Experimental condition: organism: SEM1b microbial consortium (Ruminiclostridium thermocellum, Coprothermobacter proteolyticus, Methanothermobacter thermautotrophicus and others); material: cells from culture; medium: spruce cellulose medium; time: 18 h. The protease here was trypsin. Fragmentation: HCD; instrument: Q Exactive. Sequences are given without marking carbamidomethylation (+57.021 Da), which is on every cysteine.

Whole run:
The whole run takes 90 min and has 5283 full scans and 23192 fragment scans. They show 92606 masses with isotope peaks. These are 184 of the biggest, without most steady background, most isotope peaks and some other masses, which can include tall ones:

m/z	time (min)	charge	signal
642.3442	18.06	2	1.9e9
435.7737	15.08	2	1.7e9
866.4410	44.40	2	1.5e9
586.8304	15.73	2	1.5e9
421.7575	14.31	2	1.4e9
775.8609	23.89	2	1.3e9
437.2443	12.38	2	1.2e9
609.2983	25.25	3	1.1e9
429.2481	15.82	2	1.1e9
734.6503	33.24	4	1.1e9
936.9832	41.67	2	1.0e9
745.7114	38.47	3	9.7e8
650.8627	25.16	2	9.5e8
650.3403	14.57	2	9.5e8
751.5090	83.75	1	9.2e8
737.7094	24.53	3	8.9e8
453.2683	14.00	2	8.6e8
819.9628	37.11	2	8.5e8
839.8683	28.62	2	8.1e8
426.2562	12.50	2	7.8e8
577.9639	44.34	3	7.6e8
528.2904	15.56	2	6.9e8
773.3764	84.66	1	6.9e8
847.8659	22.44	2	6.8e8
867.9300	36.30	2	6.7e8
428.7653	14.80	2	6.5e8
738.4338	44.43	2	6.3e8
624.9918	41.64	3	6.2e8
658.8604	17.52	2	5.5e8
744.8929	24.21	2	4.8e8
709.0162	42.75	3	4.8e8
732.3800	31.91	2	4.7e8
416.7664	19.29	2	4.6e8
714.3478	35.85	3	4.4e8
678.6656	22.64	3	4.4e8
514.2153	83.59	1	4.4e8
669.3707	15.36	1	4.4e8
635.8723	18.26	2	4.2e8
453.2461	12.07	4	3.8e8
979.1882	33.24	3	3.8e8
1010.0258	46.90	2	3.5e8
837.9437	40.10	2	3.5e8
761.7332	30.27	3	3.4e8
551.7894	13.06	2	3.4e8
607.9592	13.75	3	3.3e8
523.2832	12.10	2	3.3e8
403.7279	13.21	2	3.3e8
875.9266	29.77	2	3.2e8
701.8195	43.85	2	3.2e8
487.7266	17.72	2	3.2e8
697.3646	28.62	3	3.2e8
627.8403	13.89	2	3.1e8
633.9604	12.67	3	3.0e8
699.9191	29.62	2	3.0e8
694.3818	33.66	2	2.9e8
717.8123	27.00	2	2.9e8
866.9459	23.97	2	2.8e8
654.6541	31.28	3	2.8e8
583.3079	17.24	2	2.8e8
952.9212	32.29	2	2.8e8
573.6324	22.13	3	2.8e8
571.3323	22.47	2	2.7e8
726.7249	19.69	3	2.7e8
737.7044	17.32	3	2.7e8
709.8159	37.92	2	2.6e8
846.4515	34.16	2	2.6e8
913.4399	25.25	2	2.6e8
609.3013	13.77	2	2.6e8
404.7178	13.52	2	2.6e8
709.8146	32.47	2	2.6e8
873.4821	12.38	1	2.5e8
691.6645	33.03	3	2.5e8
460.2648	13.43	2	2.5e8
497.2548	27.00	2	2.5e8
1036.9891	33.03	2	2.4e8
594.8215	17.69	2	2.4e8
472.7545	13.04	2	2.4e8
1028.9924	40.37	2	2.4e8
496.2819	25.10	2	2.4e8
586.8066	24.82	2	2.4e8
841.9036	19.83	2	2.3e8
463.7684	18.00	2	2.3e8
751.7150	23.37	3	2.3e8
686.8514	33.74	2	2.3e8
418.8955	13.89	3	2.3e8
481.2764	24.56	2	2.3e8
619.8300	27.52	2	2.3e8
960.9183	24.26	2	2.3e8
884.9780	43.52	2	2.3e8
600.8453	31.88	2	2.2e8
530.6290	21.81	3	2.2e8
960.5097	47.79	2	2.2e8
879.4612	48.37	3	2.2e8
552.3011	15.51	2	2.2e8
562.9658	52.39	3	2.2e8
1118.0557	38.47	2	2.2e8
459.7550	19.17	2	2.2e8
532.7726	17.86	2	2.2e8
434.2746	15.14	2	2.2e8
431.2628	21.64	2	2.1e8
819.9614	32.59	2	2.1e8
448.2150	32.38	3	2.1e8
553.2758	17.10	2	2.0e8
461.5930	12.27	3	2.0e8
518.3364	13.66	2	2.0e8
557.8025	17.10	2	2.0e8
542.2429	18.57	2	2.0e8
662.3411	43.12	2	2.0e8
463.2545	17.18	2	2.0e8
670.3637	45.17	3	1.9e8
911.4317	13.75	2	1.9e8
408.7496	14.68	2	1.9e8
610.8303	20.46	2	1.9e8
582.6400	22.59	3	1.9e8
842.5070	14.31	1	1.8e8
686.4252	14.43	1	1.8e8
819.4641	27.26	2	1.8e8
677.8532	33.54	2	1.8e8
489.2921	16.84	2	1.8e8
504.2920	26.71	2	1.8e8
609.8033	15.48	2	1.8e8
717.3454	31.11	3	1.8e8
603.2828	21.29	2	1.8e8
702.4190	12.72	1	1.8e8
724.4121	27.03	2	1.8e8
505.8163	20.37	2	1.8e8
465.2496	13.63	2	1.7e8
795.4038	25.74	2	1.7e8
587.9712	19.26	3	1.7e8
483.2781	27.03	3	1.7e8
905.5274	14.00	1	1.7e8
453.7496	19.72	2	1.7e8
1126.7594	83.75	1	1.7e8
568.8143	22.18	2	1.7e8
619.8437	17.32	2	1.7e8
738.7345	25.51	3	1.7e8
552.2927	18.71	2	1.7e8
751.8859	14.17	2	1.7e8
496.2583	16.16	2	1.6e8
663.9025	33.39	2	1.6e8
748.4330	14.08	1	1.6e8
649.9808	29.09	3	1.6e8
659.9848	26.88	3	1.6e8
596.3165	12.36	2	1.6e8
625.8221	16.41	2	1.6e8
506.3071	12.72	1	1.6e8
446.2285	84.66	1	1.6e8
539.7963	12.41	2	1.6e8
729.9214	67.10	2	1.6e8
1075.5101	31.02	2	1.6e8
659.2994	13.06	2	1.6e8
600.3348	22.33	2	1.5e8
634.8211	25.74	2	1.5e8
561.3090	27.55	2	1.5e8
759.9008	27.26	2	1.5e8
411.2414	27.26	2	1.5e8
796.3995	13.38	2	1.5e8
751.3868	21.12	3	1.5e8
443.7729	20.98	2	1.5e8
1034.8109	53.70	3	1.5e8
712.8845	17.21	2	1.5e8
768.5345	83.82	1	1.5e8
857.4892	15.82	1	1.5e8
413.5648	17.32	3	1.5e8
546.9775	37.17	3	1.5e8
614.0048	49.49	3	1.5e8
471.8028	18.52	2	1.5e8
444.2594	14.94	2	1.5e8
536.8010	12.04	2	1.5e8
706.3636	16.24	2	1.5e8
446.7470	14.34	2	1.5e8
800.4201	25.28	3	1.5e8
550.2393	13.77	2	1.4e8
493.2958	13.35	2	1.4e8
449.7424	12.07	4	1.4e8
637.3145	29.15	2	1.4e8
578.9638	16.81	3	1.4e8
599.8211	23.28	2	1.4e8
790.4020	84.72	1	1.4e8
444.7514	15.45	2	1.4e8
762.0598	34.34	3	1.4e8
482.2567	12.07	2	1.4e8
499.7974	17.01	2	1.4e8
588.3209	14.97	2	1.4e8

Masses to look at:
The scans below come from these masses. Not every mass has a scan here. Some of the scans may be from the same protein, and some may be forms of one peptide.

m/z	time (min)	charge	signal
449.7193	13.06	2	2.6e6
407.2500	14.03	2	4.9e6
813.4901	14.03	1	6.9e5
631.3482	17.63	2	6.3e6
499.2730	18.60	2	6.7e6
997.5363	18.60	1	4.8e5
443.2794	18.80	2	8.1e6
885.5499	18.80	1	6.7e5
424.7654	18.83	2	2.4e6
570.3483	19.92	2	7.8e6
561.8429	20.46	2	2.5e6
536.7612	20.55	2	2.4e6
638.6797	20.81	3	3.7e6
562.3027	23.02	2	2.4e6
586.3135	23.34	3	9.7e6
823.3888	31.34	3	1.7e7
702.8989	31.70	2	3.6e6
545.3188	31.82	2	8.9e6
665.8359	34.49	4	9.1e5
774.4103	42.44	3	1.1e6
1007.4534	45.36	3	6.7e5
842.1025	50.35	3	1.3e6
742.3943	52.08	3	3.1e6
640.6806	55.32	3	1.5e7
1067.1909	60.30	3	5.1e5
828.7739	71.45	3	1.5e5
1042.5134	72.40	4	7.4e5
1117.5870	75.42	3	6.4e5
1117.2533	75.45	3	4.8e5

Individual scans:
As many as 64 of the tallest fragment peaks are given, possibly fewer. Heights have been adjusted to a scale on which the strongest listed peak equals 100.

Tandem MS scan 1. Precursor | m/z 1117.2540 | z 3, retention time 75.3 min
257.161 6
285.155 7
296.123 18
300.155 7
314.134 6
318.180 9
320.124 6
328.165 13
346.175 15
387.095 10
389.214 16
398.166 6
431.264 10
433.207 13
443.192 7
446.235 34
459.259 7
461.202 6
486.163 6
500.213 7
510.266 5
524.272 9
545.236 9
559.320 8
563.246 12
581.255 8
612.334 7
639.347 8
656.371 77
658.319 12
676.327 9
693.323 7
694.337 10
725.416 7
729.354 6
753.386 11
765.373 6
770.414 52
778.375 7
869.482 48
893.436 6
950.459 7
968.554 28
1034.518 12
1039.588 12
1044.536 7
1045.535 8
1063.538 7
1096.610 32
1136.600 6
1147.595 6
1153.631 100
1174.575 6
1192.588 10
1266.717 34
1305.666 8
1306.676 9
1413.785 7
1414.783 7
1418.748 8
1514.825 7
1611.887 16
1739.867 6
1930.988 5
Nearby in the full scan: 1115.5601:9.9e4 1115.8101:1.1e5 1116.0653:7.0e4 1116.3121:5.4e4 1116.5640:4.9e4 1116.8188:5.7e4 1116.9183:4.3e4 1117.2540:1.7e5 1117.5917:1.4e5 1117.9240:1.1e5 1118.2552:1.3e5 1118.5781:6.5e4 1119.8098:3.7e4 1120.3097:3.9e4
Candidate sequences: {"SSTTGFIAQGLELLGFDPTFIGGAVVNPLGGNAK via the M+1 peak": 0.99}
Assigned peaks: 1153.631 is y13, 656.371 is y7, 770.414 is y8, 869.482 is y9, 1266.717 is y14, 446.235 is y5, 1096.610 is y12, 968.554 is y10, 296.123 is int(DPT-H2O), 389.214 is y4, 1611.887 is y17, 346.175 is int(PTF), 328.165 is int(PTF-H2O), 433.207 is int(LGFD), 563.246 is b6-H2O, 1039.588 is y11, 753.386 is y8-NH3, 1192.588 is b12, 431.264 is int(LLGF), 694.337 is b7, 676.327 is b7-H2O, 1306.676 is b13 M+1, 318.180 is int(GFI), 1305.666 is b13, 581.255 is b6, 1045.535 is b11-H2O, 1418.748 is b14, 639.347 is y7-NH3, 559.320 is y6, 285.155 is int(GGAV), 459.259 is int(PTFI), 950.459 is b10, 300.155 is int(GLE), 1514.825 is y16, 1414.783 is y15 M+1, 1063.538 is b11, 1413.785 is y15, 765.373 is b8, 893.436 is b9, 320.124 is int(GFD), 314.134 is int(DPT), 461.202 is int(FDPT), 1174.575 is b12-H2O, 1136.600 is y13-NH3, 510.266 is int(PLGGNA), 1930.988 is y20

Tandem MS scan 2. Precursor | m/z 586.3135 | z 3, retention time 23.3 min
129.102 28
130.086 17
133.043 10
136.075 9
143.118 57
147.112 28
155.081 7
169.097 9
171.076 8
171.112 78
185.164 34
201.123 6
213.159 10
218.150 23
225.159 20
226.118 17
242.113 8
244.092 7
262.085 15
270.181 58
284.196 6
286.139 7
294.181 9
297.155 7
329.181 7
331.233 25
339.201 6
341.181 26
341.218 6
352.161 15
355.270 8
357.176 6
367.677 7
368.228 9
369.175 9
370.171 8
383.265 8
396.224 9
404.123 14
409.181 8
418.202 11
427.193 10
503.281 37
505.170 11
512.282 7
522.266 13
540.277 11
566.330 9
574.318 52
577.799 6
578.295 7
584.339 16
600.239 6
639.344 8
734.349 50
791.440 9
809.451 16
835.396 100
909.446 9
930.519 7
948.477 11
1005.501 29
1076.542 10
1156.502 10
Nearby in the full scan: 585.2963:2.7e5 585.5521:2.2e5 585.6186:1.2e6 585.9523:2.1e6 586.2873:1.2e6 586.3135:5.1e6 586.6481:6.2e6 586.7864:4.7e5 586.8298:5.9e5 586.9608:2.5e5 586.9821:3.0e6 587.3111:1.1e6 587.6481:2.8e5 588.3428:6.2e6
Candidate sequences: {"VAVIGSGPAGLTCAGDLAK": 0.75}
Assigned peaks: 835.396 is y8, 171.112 is b2, 270.181 is b3, 143.118 is a2, 574.318 is y6, 734.349 is y7, 503.281 is y5, 185.164 is int(VI-CO), 1005.501 is y10, 129.102 is y1-H2O, 147.112 is y1, 331.233 is y3, 218.150 is y2, 226.118 is int(GPA), 130.086 is y1-NH3, 584.339 is b7, 809.451 is b10, 262.085 is int(TC), 404.123 is int(CAGD), 948.477 is y9, 418.202 is y8++, 213.159 is int(VI), 133.043 is imm. C(cam), 1076.542 is y11, 566.330 is b7-H2O, 791.440 is b10-H2O, 169.097 is int(PA), 242.113 is int(SGP), 355.270 is a4, 383.265 is b4, 155.081 is int(GP), 578.295 is y12-H2O++, 286.139 is int(GDL), 244.092 is int(AGD), 367.677 is y7++, 341.218 is int(AVIG), 339.201 is int(PAGL), 284.196 is int(AVI), 201.123 is y2-NH3, 357.176 is int(AGDL)

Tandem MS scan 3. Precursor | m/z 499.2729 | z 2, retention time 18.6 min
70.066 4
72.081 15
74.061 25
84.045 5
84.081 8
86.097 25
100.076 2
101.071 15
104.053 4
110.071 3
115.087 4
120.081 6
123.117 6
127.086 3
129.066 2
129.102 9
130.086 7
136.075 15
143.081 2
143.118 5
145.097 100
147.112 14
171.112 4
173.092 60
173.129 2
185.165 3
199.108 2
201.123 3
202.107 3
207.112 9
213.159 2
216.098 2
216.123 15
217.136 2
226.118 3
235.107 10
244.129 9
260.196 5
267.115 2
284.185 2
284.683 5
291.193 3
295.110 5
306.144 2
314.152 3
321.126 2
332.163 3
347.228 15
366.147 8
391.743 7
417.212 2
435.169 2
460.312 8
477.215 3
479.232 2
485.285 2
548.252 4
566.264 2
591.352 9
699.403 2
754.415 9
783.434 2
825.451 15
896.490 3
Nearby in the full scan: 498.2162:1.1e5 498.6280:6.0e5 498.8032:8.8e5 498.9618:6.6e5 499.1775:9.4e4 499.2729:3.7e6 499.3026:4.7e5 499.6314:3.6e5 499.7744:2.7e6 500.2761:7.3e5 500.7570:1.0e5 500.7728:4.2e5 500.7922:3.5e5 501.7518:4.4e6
Candidate sequences: {"TAAYMISIK": 0.99}
Assigned peaks: 145.097 is a2, 173.092 is b2, 74.061 is a1, 86.097 is imm. L/I, 347.228 is y3, 825.451 is y7, 136.075 is imm. Y, 147.112 is y1, 235.107 is int(AY), 244.129 is b3, 207.112 is int(AY-CO), 129.102 is y1-H2O, 591.352 is y5, 754.415 is y6, 84.081 is imm. K-NH3, 460.312 is y4, 366.147 is int(AYM), 130.086 is y1-NH3, 260.196 is y2, 295.110 is int(YM), 115.087 is int(AA-CO), 104.053 is imm. M, 314.152 is int(MIS-H2O), 332.163 is int(MIS), 201.123 is int(IS), 896.490 is y8, 226.118 is b3-H2O, 267.115 is int(YM-CO), 143.081 is int(AA), 306.144 is int(AAY), 173.129 is int(IS-CO), 479.232 is int(AYMI)

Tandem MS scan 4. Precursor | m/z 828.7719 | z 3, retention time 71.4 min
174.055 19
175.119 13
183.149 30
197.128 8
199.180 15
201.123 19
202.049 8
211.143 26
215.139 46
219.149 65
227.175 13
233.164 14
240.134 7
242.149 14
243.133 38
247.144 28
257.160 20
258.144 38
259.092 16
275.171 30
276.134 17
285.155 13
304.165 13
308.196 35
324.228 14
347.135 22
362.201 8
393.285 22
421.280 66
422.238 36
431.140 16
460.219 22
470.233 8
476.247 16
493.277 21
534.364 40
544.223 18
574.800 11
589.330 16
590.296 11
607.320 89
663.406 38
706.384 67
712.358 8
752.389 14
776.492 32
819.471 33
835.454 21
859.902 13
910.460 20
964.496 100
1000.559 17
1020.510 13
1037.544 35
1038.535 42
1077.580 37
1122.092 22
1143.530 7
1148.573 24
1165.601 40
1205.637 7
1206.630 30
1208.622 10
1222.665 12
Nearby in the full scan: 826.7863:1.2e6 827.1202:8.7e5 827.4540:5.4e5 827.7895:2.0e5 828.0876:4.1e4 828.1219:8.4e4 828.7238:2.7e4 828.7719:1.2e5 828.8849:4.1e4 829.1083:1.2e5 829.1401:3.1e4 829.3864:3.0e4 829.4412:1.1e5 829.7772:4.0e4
Candidate sequences: {"IEPPLIIGDEEIQW[Dioxidation]LVNAFQK": 0.90}
Assigned peaks: 607.320 is y5, 706.384 is y6, 421.280 is int(PPLI), 215.139 is a2, 1165.601 is y9, 534.364 is int(PPLII), 243.133 is b2, 258.144 is y2-NH3, 663.406 is b6, 1077.580 is b10, 422.238 is y3, 1037.544 is y8, 308.196 is int(PPL), 819.471 is y7, 776.492 is b7, 183.149 is int(PL-CO), 1206.630 is b11, 275.171 is y2, 247.144 is y4++, 211.143 is int(PL), 1148.573 is y9-NH3, 347.135 is int(QW[Dioxidation]), 460.219 is int(IQW[Dioxidation]), 493.277 is y4, 257.160 is y2-H2O, 276.134 is int(FQ), 431.140 is int(GDEE), 259.092 is int(EE), 476.247 is y4-NH3, 199.180 is int(LI-CO), 242.149 is int(IQ), 324.228 is int(PLI), 304.165 is y5++, 1020.510 is y8-NH3, 227.175 is int(LI), 285.155 is int(VNA), 590.296 is y5-NH3

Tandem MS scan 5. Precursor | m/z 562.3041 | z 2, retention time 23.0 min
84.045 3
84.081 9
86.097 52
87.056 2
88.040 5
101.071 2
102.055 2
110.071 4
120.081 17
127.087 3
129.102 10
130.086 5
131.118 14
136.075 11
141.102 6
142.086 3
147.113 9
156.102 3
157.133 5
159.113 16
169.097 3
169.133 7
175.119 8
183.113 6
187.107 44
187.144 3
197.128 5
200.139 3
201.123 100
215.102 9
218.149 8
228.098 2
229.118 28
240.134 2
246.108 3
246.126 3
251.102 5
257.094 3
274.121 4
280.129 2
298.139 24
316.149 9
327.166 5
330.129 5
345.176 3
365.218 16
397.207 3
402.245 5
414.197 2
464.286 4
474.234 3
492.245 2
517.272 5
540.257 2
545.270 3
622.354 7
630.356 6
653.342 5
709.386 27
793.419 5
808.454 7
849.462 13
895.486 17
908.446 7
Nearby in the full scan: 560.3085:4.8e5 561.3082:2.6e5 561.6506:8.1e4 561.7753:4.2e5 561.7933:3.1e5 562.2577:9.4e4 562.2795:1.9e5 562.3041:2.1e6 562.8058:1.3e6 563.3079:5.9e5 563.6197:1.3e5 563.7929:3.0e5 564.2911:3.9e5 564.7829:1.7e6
Candidate sequences: {"DLSVSGTVFAK": 0.99}
Assigned peaks: 201.123 is a2, 86.097 is imm. L/I, 187.107 is int(SV), 229.118 is b2, 709.386 is y7, 298.139 is b3-H2O, 895.486 is y9, 120.081 is imm. F, 159.113 is int(SV-CO), 365.218 is y3, 129.102 is y1-H2O, 147.113 is y1, 84.081 is imm. K-NH3, 316.149 is b3, 218.149 is y2, 622.354 is y6, 808.454 is y8, 130.086 is y1-NH3, 88.040 is a1, 464.286 is y4, 345.176 is int(VSGT), 397.207 is b4-H2O, 169.097 is int(SV-H2O), 246.108 is int(SGT), 200.139 is y2-H2O, 228.098 is int(SGT-H2O)

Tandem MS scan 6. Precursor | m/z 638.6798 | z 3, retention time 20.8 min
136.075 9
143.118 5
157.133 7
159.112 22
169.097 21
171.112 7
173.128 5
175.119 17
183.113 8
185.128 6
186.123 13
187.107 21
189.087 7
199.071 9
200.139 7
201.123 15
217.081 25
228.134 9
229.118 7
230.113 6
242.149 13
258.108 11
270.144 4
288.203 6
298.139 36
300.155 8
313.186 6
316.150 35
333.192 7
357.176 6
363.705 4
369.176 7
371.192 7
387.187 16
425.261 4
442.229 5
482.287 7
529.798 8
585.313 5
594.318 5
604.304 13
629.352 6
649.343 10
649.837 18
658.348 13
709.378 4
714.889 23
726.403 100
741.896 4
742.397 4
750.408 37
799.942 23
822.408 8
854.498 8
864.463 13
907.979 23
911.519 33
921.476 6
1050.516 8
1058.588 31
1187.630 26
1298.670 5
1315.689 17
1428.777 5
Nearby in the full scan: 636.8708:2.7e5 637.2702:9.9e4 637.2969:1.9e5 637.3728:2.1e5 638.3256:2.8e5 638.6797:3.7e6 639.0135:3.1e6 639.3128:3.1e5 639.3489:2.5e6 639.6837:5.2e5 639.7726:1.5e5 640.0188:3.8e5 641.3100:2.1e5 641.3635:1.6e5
Candidate sequences: {"VAE[Methyl]TALQEFGKPFGHLR": 0.70}
Assigned peaks: 726.403 is y6, 750.408 is y13++, 298.139 is int(AE[Methyl]T-H2O), 316.150 is int(AE[Methyl]T), 911.519 is y8, 1058.588 is y9, 1187.630 is y10, 714.889 is y12++, 907.979 is y16++, 649.837 is y11-NH3++, 175.119 is y1, 1315.689 is y11, 387.187 is int(AE[Methyl]TA), 242.149 is int(LQ), 658.348 is y11++, 186.123 is int(GK), 258.108 is int(QE), 649.343 is y11-H2O++, 854.498 is y7, 529.798 is y9++, 171.112 is b2, 333.192 is int(FGK), 371.192 is int(LQE), 157.133 is int(AL-CO), 482.287 is y4, 185.128 is int(AL), 288.203 is y2, 313.186 is int(ALQ), 629.352 is y5, 230.113 is int(QE-CO), 585.313 is y10-H2O++, 594.318 is y10++, 1428.777 is y12, 143.118 is a2, 442.229 is int(ALQE), 1298.670 is y11-NH3, 742.397 is y13-NH3++ M+1, 363.705 is y6++, 741.896 is y13-NH3++, 425.261 is y3

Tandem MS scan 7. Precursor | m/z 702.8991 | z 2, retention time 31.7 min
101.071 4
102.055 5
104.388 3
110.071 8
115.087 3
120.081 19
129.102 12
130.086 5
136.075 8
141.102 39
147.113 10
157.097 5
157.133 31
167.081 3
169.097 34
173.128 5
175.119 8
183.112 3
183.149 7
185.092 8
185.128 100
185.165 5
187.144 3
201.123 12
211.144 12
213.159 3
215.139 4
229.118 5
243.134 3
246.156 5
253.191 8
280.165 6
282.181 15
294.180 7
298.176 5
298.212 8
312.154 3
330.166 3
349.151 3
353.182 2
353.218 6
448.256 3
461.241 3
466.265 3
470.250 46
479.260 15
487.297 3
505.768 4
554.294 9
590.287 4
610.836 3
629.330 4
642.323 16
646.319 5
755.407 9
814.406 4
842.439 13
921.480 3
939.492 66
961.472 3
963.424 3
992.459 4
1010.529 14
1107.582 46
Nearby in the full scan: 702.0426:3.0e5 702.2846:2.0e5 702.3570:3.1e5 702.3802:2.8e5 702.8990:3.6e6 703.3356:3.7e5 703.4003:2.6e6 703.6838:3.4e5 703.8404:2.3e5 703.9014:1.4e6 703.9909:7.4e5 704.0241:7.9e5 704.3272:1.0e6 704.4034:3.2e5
Candidate sequences: {"IALPAPSLYGQFK": 0.99}
Assigned peaks: 185.128 is b2, 939.492 is y8, 1107.582 is y10, 470.250 is y8++, 141.102 is int(PA-CO), 169.097 is int(PA), 157.133 is a2, 120.081 is imm. F, 642.323 is y5, 282.181 is int(ALP), 479.260 is y4, 1010.529 is y9, 842.439 is y7, 201.123 is int(SL), 211.144 is int(LP), 129.102 is y1-H2O, 147.113 is y1, 554.294 is y10++, 755.407 is y6, 136.075 is imm. Y, 185.092 is int(PS), 298.212 is b3, 183.149 is int(LP-CO), 294.180 is y2, 353.218 is int(ALPA), 280.165 is int(PSL-H2O), 298.176 is int(PSL), 173.128 is int(SL-CO), 157.097 is int(PS-CO), 646.319 is int(PSLYGQ), 130.086 is y1-NH3, 101.071 is imm. Q, 505.768 is y9++, 629.330 is int(PAPSLY), 610.836 is y11++, 461.241 is y8-H2O++, 167.081 is int(PS-H2O), 466.265 is int(PAPSL), 921.480 is y8-H2O, 183.112 is int(SL-H2O), 349.151 is int(YGQ), 353.182 is int(PAPS)

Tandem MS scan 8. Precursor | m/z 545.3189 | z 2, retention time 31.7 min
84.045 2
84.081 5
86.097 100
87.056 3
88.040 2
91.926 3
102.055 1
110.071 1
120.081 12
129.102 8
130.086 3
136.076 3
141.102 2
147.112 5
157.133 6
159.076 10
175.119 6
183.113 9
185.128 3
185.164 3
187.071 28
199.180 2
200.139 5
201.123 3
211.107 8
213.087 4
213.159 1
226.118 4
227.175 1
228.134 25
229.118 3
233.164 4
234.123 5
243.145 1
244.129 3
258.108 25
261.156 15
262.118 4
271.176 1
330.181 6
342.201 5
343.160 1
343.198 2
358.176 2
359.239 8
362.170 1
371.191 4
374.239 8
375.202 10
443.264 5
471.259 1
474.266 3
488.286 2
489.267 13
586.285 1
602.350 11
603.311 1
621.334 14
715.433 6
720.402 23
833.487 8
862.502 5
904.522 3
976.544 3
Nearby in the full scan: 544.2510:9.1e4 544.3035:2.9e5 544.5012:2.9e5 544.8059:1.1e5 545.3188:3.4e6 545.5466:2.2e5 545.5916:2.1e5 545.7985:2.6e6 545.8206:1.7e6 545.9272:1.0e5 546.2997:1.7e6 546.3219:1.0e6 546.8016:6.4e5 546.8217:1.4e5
Candidate sequences: {"INFLIDINK": 0.99}
Assigned peaks: 86.097 is imm. L/I, 228.134 is b2, 261.156 is y2, 489.267 is y4, 120.081 is imm. F, 602.350 is y5, 375.202 is b3, 129.102 is y1-H2O, 374.239 is y3, 211.107 is b2-NH3, 715.433 is y6, 200.139 is a2, 862.502 is y7, 234.123 is int(NF-CO), 342.201 is int(LID), 84.081 is imm. K-NH3, 147.112 is y1, 262.118 is int(NF), 229.118 is int(ID), 244.129 is y2-NH3, 976.544 is y8, 130.086 is y1-NH3, 201.123 is int(ID-CO), 87.056 is imm. N, 88.040 is imm. D, 199.180 is int(LI-CO), 358.176 is b3-NH3, 488.286 is b4, 343.160 is int(DIN), 227.175 is int(LI), 471.259 is b4-NH3, 243.145 is y2-H2O

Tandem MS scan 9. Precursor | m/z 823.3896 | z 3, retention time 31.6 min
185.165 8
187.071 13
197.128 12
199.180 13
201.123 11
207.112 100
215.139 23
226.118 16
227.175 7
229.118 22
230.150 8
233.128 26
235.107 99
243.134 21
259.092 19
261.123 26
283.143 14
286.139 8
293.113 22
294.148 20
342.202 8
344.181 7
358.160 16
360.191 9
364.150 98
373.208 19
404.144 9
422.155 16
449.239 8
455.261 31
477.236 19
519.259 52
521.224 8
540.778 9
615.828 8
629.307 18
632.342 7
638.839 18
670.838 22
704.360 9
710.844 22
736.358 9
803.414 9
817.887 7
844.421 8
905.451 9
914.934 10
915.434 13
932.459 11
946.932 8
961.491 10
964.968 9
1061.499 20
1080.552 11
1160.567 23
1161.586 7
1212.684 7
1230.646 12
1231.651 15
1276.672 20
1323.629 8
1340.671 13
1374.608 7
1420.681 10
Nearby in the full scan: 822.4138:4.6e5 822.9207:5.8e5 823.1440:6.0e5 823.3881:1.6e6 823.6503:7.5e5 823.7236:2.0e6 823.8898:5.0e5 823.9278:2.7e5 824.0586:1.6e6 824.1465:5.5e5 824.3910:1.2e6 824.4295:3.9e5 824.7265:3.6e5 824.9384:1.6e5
Candidate sequences: not identified

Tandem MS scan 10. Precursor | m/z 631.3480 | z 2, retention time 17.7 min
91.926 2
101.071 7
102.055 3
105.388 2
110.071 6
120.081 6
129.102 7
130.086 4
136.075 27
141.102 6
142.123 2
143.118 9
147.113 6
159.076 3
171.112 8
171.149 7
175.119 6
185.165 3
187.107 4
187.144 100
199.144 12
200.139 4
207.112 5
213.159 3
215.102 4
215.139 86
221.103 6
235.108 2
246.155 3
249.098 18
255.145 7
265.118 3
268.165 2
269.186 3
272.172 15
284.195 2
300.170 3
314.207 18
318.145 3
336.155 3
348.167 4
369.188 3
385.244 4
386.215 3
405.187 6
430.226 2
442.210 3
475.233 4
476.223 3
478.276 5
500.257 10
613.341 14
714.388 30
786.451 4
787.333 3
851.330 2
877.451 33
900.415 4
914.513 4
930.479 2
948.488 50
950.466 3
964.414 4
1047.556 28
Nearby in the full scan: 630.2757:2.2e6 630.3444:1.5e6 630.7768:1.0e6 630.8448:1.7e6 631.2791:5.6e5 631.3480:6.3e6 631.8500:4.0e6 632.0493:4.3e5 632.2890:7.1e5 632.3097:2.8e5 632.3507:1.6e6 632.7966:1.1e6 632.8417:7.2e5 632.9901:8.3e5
Candidate sequences: {"TLVAYTLNNPR": 0.99}
Assigned peaks: 187.144 is a2, 215.139 is b2, 948.488 is y8, 877.451 is y7, 714.388 is y6, 1047.556 is y9, 136.075 is imm. Y, 314.207 is b3, 272.172 is y2, 613.341 is y5, 500.257 is y4, 143.118 is int(VA-CO), 171.112 is int(VA), 255.145 is y2-NH3, 175.119 is y1, 207.112 is int(AY-CO), 385.244 is b4, 386.215 is y3, 369.188 is y3-NH3, 336.155 is int(AYT), 213.159 is int(LV), 185.165 is int(LV-CO), 265.118 is int(YT), 318.145 is int(AYT-H2O), 284.195 is int(LVA), 235.108 is int(AY), 930.479 is y8-H2O, 430.226 is y7-H2O++

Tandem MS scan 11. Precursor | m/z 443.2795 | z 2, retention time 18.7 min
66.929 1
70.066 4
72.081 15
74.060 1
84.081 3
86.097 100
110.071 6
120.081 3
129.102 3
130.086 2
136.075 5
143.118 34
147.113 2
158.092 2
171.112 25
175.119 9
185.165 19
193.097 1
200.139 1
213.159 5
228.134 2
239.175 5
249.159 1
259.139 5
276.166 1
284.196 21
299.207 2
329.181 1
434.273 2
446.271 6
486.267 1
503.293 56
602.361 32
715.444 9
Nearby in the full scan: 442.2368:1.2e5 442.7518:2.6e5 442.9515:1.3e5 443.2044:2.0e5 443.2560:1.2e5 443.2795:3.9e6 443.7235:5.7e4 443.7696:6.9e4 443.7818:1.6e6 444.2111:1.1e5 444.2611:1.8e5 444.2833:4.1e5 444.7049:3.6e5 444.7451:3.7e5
Candidate sequences: {"GLLVGGITR": 0.99}
Assigned peaks: 86.097 is imm. L/I, 503.293 is y5, 143.118 is a2, 602.361 is y6, 171.112 is b2, 284.196 is b3, 185.165 is int(LV-CO), 72.081 is imm. V, 715.444 is y7, 175.119 is y1, 446.271 is y4, 213.159 is int(LV), 259.139 is y2-NH3, 228.134 is int(GGI), 434.273 is precursor-H2O++, 158.092 is y1-NH3, 486.267 is y5-NH3, 276.166 is y2, 329.181 is int(GGIT), 74.060 is imm. T

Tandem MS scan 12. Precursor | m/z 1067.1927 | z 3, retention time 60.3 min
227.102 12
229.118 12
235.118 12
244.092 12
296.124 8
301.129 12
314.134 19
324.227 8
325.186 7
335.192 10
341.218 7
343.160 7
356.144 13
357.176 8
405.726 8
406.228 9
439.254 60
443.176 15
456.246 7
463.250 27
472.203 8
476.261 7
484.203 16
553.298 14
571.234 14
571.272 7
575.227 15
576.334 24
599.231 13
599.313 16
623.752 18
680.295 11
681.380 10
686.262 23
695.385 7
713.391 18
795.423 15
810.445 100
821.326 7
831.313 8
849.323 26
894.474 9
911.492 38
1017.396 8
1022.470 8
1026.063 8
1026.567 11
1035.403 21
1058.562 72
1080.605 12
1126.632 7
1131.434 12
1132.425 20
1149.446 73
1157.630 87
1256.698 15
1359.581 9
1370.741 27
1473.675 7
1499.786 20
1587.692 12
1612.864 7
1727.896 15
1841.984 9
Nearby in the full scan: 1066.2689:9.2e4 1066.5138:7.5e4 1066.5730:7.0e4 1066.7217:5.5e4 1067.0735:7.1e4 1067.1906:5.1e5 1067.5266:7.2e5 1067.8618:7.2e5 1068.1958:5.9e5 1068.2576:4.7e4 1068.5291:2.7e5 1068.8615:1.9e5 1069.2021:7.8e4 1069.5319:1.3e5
Candidate sequences: {"SPEEQDFWNPLLDLENVVYTPHLGASTK": 0.90}
Assigned peaks: 810.445 is y8, 439.254 is int(PLLD), 911.492 is y9, 463.250 is y5, 576.334 is y6, 686.262 is b6, 314.134 is b3, 713.391 is y7, 484.203 is int(PEEQ), 443.176 is b4, 571.234 is b5, 356.144 is int(PEE), 599.231 is int(PEEQD), 681.380 is int(PLLDLE), 335.192 is y3, 406.228 is y4, 894.474 is y9-NH3, 324.227 is int(PLL), 357.176 is int(LEN), 405.726 is y8++, 296.124 is b3-H2O, 472.203 is int(DLEN), 325.186 is int(NPL), 343.160 is int(ENV), 456.246 is y9++, 476.261 is int(PHLGA), 695.385 is y7-H2O

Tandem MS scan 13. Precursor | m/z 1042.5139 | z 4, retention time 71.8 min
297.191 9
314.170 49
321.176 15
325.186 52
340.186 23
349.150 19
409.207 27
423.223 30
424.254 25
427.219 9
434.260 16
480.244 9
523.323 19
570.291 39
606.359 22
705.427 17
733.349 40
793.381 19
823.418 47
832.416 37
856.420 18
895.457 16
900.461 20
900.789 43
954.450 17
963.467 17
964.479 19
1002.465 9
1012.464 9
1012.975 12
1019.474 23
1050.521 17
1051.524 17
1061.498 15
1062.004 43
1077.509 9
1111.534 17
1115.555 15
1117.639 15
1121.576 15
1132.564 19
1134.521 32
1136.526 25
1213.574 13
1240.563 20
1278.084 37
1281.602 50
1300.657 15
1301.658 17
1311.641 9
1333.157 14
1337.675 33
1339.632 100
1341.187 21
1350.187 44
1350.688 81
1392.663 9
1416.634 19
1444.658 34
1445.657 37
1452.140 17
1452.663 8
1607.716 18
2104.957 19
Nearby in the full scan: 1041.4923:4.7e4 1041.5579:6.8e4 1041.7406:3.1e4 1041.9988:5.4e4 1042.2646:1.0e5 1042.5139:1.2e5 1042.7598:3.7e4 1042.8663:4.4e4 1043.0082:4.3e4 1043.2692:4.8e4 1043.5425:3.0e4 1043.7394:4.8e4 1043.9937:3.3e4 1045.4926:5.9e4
Candidate sequences: unassigned
Several fragments fit a peptide of similar m/z: AMEGTVLAHTDGGVPNLVVTVPELSAYYFGNMVYFFEK (4+, m/z 1042.26): 423.223 is y3, 570.291 is y4, 963.467 is y7, 1077.509 is y8, 1134.521 is y9, 1240.563 is b13, 1281.602 is y10, 1339.632 is b14, 1444.658 is y11, 1607.716 is y12

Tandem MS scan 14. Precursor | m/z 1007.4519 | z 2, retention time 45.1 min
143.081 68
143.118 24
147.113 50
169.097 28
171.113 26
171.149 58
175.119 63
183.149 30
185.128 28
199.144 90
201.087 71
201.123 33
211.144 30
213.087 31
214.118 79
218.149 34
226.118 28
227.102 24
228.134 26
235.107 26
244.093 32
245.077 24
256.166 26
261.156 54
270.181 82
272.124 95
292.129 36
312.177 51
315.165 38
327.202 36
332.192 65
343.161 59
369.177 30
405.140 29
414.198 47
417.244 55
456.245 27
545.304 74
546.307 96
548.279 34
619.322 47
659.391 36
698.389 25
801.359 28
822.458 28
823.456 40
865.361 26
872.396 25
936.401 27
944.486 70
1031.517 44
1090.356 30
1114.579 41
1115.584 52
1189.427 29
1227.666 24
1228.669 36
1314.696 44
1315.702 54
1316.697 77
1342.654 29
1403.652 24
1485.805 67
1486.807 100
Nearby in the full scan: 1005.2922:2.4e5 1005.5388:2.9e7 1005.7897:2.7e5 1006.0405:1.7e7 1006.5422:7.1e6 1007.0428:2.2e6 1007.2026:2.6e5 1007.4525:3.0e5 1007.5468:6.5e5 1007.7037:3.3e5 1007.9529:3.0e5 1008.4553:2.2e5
Candidate sequences: no confident match

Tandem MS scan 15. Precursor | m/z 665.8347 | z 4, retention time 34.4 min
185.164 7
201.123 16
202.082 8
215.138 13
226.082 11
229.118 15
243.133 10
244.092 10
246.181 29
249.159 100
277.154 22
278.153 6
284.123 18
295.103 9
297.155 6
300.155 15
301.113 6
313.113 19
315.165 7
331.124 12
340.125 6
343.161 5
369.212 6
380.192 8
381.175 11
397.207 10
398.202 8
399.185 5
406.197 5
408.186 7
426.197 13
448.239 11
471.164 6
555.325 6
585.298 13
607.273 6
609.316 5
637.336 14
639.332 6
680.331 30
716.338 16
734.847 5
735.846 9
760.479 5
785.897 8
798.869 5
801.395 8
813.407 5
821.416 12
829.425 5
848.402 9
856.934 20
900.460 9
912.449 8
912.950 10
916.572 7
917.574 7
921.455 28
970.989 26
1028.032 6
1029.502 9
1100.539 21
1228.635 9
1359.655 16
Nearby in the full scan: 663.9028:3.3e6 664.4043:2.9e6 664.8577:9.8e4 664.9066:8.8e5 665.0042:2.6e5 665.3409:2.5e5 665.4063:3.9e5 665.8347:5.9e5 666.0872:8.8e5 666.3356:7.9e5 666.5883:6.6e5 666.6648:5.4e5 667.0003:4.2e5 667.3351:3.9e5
Candidate sequences: {"YIENSIVEAANDLKAEAIMHSDVK": 0.99}
Assigned peaks: 249.159 is a2, 246.181 is y2, 921.455 is y17++, 970.989 is y18++, 277.154 is b2, 1100.539 is y10, 856.934 is y16++, 313.113 is int(ENS-H2O), 716.338 is y6, 201.123 is int(SI), 229.118 is int(VE), 300.155 is int(VEA), 215.138 is int(IE-CO), 585.298 is y5, 821.416 is y15++, 331.124 is int(ENS), 448.239 is y4, 226.082 is int(EN-H2O), 912.950 is y17-NH3++, 244.092 is int(EN), 243.133 is int(IE), 1029.502 is y9, 1228.635 is y11, 900.460 is y8, 912.449 is y17-H2O++, 202.082 is int(NS), 785.897 is y14++, 315.165 is int(NSI), 607.273 is b5, 340.125 is int(HSD), 471.164 is int(MHSD), 297.155 is int(NSI-H2O), 301.113 is int(AND), 829.425 is y7, 343.161 is int(NDL), 406.197 is b3

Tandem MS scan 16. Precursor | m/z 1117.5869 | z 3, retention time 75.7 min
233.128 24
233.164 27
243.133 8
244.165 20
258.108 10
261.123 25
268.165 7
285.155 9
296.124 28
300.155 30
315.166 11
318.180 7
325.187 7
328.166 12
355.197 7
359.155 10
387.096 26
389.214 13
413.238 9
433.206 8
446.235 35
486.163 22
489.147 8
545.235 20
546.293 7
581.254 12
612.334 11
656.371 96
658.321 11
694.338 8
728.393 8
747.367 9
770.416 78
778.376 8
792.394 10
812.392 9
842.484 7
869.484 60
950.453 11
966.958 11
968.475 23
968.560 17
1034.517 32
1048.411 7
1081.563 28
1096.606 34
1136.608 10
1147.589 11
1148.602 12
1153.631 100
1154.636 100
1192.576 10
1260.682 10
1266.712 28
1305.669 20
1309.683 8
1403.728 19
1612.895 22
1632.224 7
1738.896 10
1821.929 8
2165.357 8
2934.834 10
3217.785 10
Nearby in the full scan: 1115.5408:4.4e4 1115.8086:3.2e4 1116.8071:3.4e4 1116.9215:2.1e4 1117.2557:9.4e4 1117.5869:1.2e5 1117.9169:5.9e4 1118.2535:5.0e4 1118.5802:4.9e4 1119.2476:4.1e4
Candidate sequences: {"SSTTGFIAQGLELLGFDPTFIGGAVVNPLGGNAK via the M+2 peak": 0.90}
Assigned peaks: 1154.636 is y13 M+1, 1153.631 is y13, 656.371 is y7, 770.416 is y8, 869.484 is y9, 446.235 is y5, 1096.606 is y12, 300.155 is int(GLE), 1266.712 is y14, 1305.669 is b13, 968.560 is y10, 389.214 is y4, 581.254 is b6, 950.453 is b10, 315.166 is y3-NH3, 1136.608 is y13-NH3, 258.108 is b3-H2O, 1192.576 is b12, 359.155 is b4-H2O, 413.238 is int(GLEL), 285.155 is int(GGAV), 747.367 is b8-H2O, 243.133 is int(LE), 694.338 is b7, 433.206 is int(LGFD), 268.165 is int(PLG), 325.187 is int(NPL), 318.180 is int(GFI)

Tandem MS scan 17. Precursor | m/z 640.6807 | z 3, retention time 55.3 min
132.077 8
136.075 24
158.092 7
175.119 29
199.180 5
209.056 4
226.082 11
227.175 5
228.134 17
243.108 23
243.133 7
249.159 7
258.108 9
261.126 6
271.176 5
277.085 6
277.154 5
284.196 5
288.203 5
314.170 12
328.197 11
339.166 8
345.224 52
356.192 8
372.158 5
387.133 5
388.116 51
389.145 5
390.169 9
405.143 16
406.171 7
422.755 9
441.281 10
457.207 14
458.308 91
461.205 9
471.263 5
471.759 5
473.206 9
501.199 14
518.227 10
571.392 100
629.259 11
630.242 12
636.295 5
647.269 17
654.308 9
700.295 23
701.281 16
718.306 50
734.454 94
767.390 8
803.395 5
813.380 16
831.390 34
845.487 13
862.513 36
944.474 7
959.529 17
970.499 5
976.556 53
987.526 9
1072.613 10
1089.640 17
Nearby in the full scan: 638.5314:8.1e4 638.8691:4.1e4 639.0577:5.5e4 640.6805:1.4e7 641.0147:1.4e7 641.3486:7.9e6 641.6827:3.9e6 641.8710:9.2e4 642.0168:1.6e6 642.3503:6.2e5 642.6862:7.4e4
Candidate sequences: not identified

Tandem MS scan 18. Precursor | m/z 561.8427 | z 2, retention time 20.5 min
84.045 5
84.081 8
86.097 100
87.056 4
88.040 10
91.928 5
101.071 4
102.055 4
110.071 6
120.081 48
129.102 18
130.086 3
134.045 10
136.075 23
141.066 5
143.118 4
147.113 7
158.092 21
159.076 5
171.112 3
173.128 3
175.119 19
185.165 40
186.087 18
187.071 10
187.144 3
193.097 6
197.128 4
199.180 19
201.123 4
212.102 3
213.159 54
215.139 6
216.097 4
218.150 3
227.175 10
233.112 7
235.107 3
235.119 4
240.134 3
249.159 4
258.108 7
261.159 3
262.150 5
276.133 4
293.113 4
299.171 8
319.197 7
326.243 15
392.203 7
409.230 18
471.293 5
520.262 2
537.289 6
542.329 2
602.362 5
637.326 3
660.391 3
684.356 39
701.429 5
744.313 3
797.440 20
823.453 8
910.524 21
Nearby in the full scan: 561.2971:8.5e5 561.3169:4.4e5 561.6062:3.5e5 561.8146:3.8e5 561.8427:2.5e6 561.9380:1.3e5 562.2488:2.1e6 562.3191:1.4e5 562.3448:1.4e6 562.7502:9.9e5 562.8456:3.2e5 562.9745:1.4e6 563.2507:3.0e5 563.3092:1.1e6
Candidate sequences: {"VLLIFQPHR": 0.99}
Assigned peaks: 86.097 is imm. L/I, 213.159 is b2, 120.081 is imm. F, 185.165 is a2, 684.356 is y5, 910.524 is y7, 158.092 is y1-NH3, 797.440 is y6, 175.119 is y1, 199.180 is int(LL-CO), 409.230 is y3, 326.243 is b3, 227.175 is int(LL), 392.203 is y3-NH3, 537.289 is y4, 110.071 is imm. H, 84.045 is imm. Q-NH3, 101.071 is imm. Q, 235.119 is int(PH), 276.133 is int(FQ), 261.159 is int(IF), 520.262 is y4-NH3

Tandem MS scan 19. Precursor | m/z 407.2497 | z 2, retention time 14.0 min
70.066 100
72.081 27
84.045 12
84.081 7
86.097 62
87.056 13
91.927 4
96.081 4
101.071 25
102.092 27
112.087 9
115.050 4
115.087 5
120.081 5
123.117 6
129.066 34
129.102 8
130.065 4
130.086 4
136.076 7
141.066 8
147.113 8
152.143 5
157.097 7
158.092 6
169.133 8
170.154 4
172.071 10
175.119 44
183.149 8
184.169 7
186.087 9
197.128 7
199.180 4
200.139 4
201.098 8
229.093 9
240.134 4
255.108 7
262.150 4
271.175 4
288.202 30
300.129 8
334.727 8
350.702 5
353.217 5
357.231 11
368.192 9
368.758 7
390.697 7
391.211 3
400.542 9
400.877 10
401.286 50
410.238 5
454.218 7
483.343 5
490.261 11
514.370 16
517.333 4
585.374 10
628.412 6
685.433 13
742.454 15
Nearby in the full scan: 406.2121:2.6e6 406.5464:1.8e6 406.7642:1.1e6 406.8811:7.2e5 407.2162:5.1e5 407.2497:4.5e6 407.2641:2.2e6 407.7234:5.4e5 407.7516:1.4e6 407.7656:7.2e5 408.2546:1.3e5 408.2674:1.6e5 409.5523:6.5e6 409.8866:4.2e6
Candidate sequences: {"AGGNIILR": 0.99}
Assigned peaks: 86.097 is imm. L/I, 401.286 is y3, 175.119 is y1, 129.066 is b2, 288.202 is y2, 101.071 is a2, 514.370 is y4, 742.454 is y7, 87.056 is imm. N, 685.433 is y6, 172.071 is int(GN), 186.087 is b3, 229.093 is int(GGN), 112.087 is imm. R-NH3, 300.129 is b4, 158.092 is a3, 628.412 is y5, 271.175 is y2-NH3, 115.050 is int(GG)

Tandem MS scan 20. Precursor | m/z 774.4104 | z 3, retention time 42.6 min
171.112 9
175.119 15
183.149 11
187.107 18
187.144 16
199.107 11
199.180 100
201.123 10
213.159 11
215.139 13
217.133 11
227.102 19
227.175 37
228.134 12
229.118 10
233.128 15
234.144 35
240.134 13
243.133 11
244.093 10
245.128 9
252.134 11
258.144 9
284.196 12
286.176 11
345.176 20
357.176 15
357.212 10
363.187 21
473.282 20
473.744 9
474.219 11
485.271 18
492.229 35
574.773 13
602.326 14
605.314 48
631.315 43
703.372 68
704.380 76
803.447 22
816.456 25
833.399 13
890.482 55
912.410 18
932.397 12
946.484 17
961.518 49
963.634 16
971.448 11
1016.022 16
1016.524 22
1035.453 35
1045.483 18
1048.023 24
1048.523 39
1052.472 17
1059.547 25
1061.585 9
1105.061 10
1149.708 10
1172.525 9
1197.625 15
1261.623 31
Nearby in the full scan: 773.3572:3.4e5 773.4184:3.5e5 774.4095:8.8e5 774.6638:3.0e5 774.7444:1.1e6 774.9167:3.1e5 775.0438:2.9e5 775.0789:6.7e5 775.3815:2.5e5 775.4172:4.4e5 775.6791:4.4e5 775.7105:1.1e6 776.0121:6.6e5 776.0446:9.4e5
Candidate sequences: no confident match

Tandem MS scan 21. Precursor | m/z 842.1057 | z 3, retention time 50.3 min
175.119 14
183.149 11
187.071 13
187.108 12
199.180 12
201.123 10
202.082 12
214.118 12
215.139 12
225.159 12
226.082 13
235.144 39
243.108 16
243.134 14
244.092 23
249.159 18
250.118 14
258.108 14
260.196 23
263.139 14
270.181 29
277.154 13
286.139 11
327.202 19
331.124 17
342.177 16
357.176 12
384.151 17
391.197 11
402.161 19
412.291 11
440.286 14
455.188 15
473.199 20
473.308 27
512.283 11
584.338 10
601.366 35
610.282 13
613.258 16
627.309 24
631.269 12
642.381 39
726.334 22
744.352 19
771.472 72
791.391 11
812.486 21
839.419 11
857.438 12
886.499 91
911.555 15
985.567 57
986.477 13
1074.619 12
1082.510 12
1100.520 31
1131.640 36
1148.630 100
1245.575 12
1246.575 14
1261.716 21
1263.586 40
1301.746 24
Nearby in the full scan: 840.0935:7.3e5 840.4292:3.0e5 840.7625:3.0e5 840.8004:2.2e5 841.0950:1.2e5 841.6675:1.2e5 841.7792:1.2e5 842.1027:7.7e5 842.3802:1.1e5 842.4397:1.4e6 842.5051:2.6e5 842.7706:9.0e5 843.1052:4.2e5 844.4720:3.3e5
Candidate sequences: {"SGGEAAGTLLENYIYVDGIQNVIK": 0.99}
Assigned peaks: 1148.630 is y10, 886.499 is y8, 771.472 is y7, 985.567 is y9, 1263.586 is b13, 235.144 is int(YV-CO), 601.366 is y5, 1100.520 is b12, 473.308 is y4, 260.196 is y2, 244.092 is int(EN), 726.334 is b9-H2O, 1261.716 is y11, 473.199 is b6, 327.202 is int(NVI), 402.161 is b5, 744.352 is b9, 249.159 is int(YI-CO), 331.124 is b4, 384.151 is b5-H2O, 243.108 is int(QN), 342.177 is int(QNV), 613.258 is b8-H2O, 455.188 is b6-H2O, 263.139 is int(YV), 243.134 is int(LE), 1246.575 is b13-H2O M+1, 258.108 is int(GEA), 226.082 is int(EN-H2O), 187.071 is int(GE), 986.477 is b11, 277.154 is int(YI), 214.118 is int(NV), 357.176 is int(LEN), 857.438 is b10, 1245.575 is b13-H2O, 1082.510 is b12-H2O, 631.269 is b8, 202.082 is b3, 215.139 is int(TL), 391.197 is int(NYI), 839.419 is b10-H2O, 286.139 is int(DGI), 584.338 is y5-NH3

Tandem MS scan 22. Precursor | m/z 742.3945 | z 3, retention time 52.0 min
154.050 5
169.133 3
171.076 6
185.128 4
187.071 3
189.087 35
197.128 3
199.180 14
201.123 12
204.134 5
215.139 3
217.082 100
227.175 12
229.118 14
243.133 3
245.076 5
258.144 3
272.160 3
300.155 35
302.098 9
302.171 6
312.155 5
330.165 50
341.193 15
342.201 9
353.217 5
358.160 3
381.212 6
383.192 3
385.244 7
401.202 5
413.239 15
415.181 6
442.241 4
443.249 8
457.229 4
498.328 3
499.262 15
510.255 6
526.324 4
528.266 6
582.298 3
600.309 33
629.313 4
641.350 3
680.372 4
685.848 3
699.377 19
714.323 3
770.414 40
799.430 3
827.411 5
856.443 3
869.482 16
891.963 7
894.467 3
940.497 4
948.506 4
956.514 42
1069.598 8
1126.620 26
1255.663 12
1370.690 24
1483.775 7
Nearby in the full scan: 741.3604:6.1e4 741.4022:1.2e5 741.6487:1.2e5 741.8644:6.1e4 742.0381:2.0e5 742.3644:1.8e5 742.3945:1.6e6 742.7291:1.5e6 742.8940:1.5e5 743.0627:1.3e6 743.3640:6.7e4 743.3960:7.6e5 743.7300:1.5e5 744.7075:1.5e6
Candidate sequences: {"SEILADLLDEGLSVAVTGTHGK": 0.99}
Assigned peaks: 217.082 is b2, 330.165 is b3, 956.514 is y10, 770.414 is y8, 300.155 is int(LAD), 189.087 is a2, 600.309 is y6, 1126.620 is y12, 1370.690 is y14, 699.377 is y7, 869.482 is y9, 413.239 is int(ILAD), 341.193 is y3, 499.262 is y5, 229.118 is int(DL), 199.180 is int(IL-CO), 1255.663 is y13, 227.175 is int(IL), 201.123 is int(LS), 302.098 is int(DEG), 342.201 is int(DLL), 1069.598 is y11, 443.249 is b4, 1483.775 is y15, 891.963 is y18++, 415.181 is int(LDEG), 302.171 is a3, 204.134 is y2, 245.076 is int(DE), 312.155 is b3-H2O, 948.506 is y19++, 442.241 is y4, 185.128 is int(LA), 629.313 is b6, 457.229 is int(DLLD), 685.848 is y14++, 272.160 is int(AVT), 243.133 is int(EI), 215.139 is int(EI-CO), 358.160 is int(LDE), 582.298 is y6-H2O, 258.144 is int(GLS), 187.071 is int(AD), 856.443 is y17++

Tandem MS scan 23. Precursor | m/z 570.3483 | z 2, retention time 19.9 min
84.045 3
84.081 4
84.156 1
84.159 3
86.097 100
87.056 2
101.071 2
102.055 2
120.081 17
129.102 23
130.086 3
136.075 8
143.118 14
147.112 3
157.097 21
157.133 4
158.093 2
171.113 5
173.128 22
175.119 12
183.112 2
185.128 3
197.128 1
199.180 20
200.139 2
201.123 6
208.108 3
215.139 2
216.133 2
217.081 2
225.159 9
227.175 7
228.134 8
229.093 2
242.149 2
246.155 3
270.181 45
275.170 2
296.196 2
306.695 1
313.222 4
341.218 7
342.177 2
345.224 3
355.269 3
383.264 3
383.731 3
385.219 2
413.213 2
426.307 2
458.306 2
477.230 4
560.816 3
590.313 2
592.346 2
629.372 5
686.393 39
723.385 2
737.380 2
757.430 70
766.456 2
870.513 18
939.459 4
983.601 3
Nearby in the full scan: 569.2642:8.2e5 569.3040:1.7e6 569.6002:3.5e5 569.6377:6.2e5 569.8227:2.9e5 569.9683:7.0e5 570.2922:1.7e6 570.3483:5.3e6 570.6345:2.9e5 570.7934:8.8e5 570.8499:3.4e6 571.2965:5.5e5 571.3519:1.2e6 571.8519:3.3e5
Candidate sequences: {"GVLIAGGNIVAR": 0.99}
Assigned peaks: 86.097 is imm. L/I, 757.430 is y8, 270.181 is b3, 686.393 is y7, 129.102 is a2, 157.097 is b2, 199.180 is int(LI-CO), 870.513 is y9, 143.118 is int(VA-CO), 175.119 is y1, 228.134 is int(NI), 227.175 is int(LI), 629.372 is y6, 171.113 is int(VA), 157.133 is int(IA-CO), 345.224 is y3, 983.601 is y10, 185.128 is int(IA), 383.264 is b4, 355.269 is a4, 246.155 is y2, 242.149 is int(IAG), 342.177 is int(GGNI), 200.139 is int(NI-CO), 87.056 is imm. N, 229.093 is int(GGN), 458.306 is y4, 158.093 is y1-NH3

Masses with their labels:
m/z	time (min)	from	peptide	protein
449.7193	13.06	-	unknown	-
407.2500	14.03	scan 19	AGGNIILR	Flagellar Assembly Protein A N-terminal region domain-containing protein (L7VMP2)
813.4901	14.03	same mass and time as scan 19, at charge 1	AGGNIILR	Flagellar Assembly Protein A N-terminal region domain-containing protein (L7VMP2)
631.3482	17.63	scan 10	TLVAYTLNNPR	Putrescine aminotransferase (Putrescine--2-oxoglutaricacid transaminase) (PATase) (PAT) (B5Y8A4)
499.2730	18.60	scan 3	TAAYMISIK	Glutamate dehydrogenase (B5Y6Y1)
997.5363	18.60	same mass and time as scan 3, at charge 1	TAAYMISIK	Glutamate dehydrogenase (B5Y6Y1)
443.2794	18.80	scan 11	GLLVGGITR	Flagellar Assembly Protein A N-terminal region domain-containing protein (L7VMP2)
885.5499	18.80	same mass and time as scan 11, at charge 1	GLLVGGITR	Flagellar Assembly Protein A N-terminal region domain-containing protein (L7VMP2)
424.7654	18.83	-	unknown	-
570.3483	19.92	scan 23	GVLIAGGNIVAR	Flagellar Assembly Protein A N-terminal region domain-containing protein (L7VMP2)
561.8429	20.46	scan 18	VLLIFQPHR	murC
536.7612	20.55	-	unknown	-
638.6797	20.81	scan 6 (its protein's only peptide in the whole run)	VAE[Methyl]TALQEFGKPFGHLR (uncertain)	cooS, if the peptide is right (rests on one peptide)
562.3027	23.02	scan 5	DLSVSGTVFAK	serA
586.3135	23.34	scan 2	VAVIGSGPAGLTCAGDLAK (uncertain)	-
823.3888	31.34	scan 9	unknown	-
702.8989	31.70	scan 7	IALPAPSLYGQFK	napF
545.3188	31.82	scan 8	INFLIDINK	Flagellar Assembly Protein A N-terminal region domain-containing protein (L7VMP2)
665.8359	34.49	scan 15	YIENSIVEAANDLKAEAIMHSDVK	Flagellar Assembly Protein A N-terminal region domain-containing protein (L7VMP2)
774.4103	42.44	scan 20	unknown	-
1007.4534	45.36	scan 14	unknown	-
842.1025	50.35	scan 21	SGGEAAGTLLENYIYVDGIQNVIK	napF
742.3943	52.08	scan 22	SEILADLLDEGLSVAVTGTHGK	murC
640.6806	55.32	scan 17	unknown	-
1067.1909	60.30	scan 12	SPEEQDFWNPLLDLENVVYTPHLGASTK	serA
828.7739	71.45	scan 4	IEPPLIIGDEEIQW[Dioxidation]LVNAFQK	Putrescine aminotransferase (Putrescine--2-oxoglutaricacid transaminase) (PATase) (PAT) (B5Y8A4)
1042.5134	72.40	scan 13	unknown	-
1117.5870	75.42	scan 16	SSTTGFIAQGLELLGFDPTFIGGAVVNPLGGNAK via the M+2 peak	murC
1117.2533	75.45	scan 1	SSTTGFIAQGLELLGFDPTFIGGAVVNPLGGNAK via the M+1 peak	murC

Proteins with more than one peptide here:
- Scans 1, 16, 18 and 22: 3 peptides of UDP-N-acetylmuramate--L-alanine ligase (murC, B5Y8P9, Coprothermobacter proteolyticus). These scans cover residues 96-151 and 347-355 of its 451 residues.
- Scans 4 and 10: 2 peptides of Putrescine aminotransferase (Putrescine--2-oxoglutaricacid transaminase) (PATase) (PAT) (COPRO5265_0652, B5Y8A4, Coprothermobacter proteolyticus). These scans cover residues 365-375 and 379-399 of its 413 residues.
- Scans 5 and 12: 2 peptides of D-3-phosphoglycerate dehydrogenase (serA, L7VNB8, Thermoclostridium stercorarium). These scans cover residues 267-294 and 431-441 of its 534 residues.
- Scans 7 and 21: 2 peptides of Ferredoxin 2 (napF, B5Y6Z7, Coprothermobacter proteolyticus). These scans cover residues 80-92 and 254-277 of its 450 residues.
- Scans 8, 11, 15, 19 and 23: 5 peptides of Flagellar Assembly Protein A N-terminal region domain-containing protein (Cst_c07250, L7VMP2, Thermoclostridium stercorarium). These scans cover residues 87-95, 240-247, 256-291 and 303-311 of its 462 residues.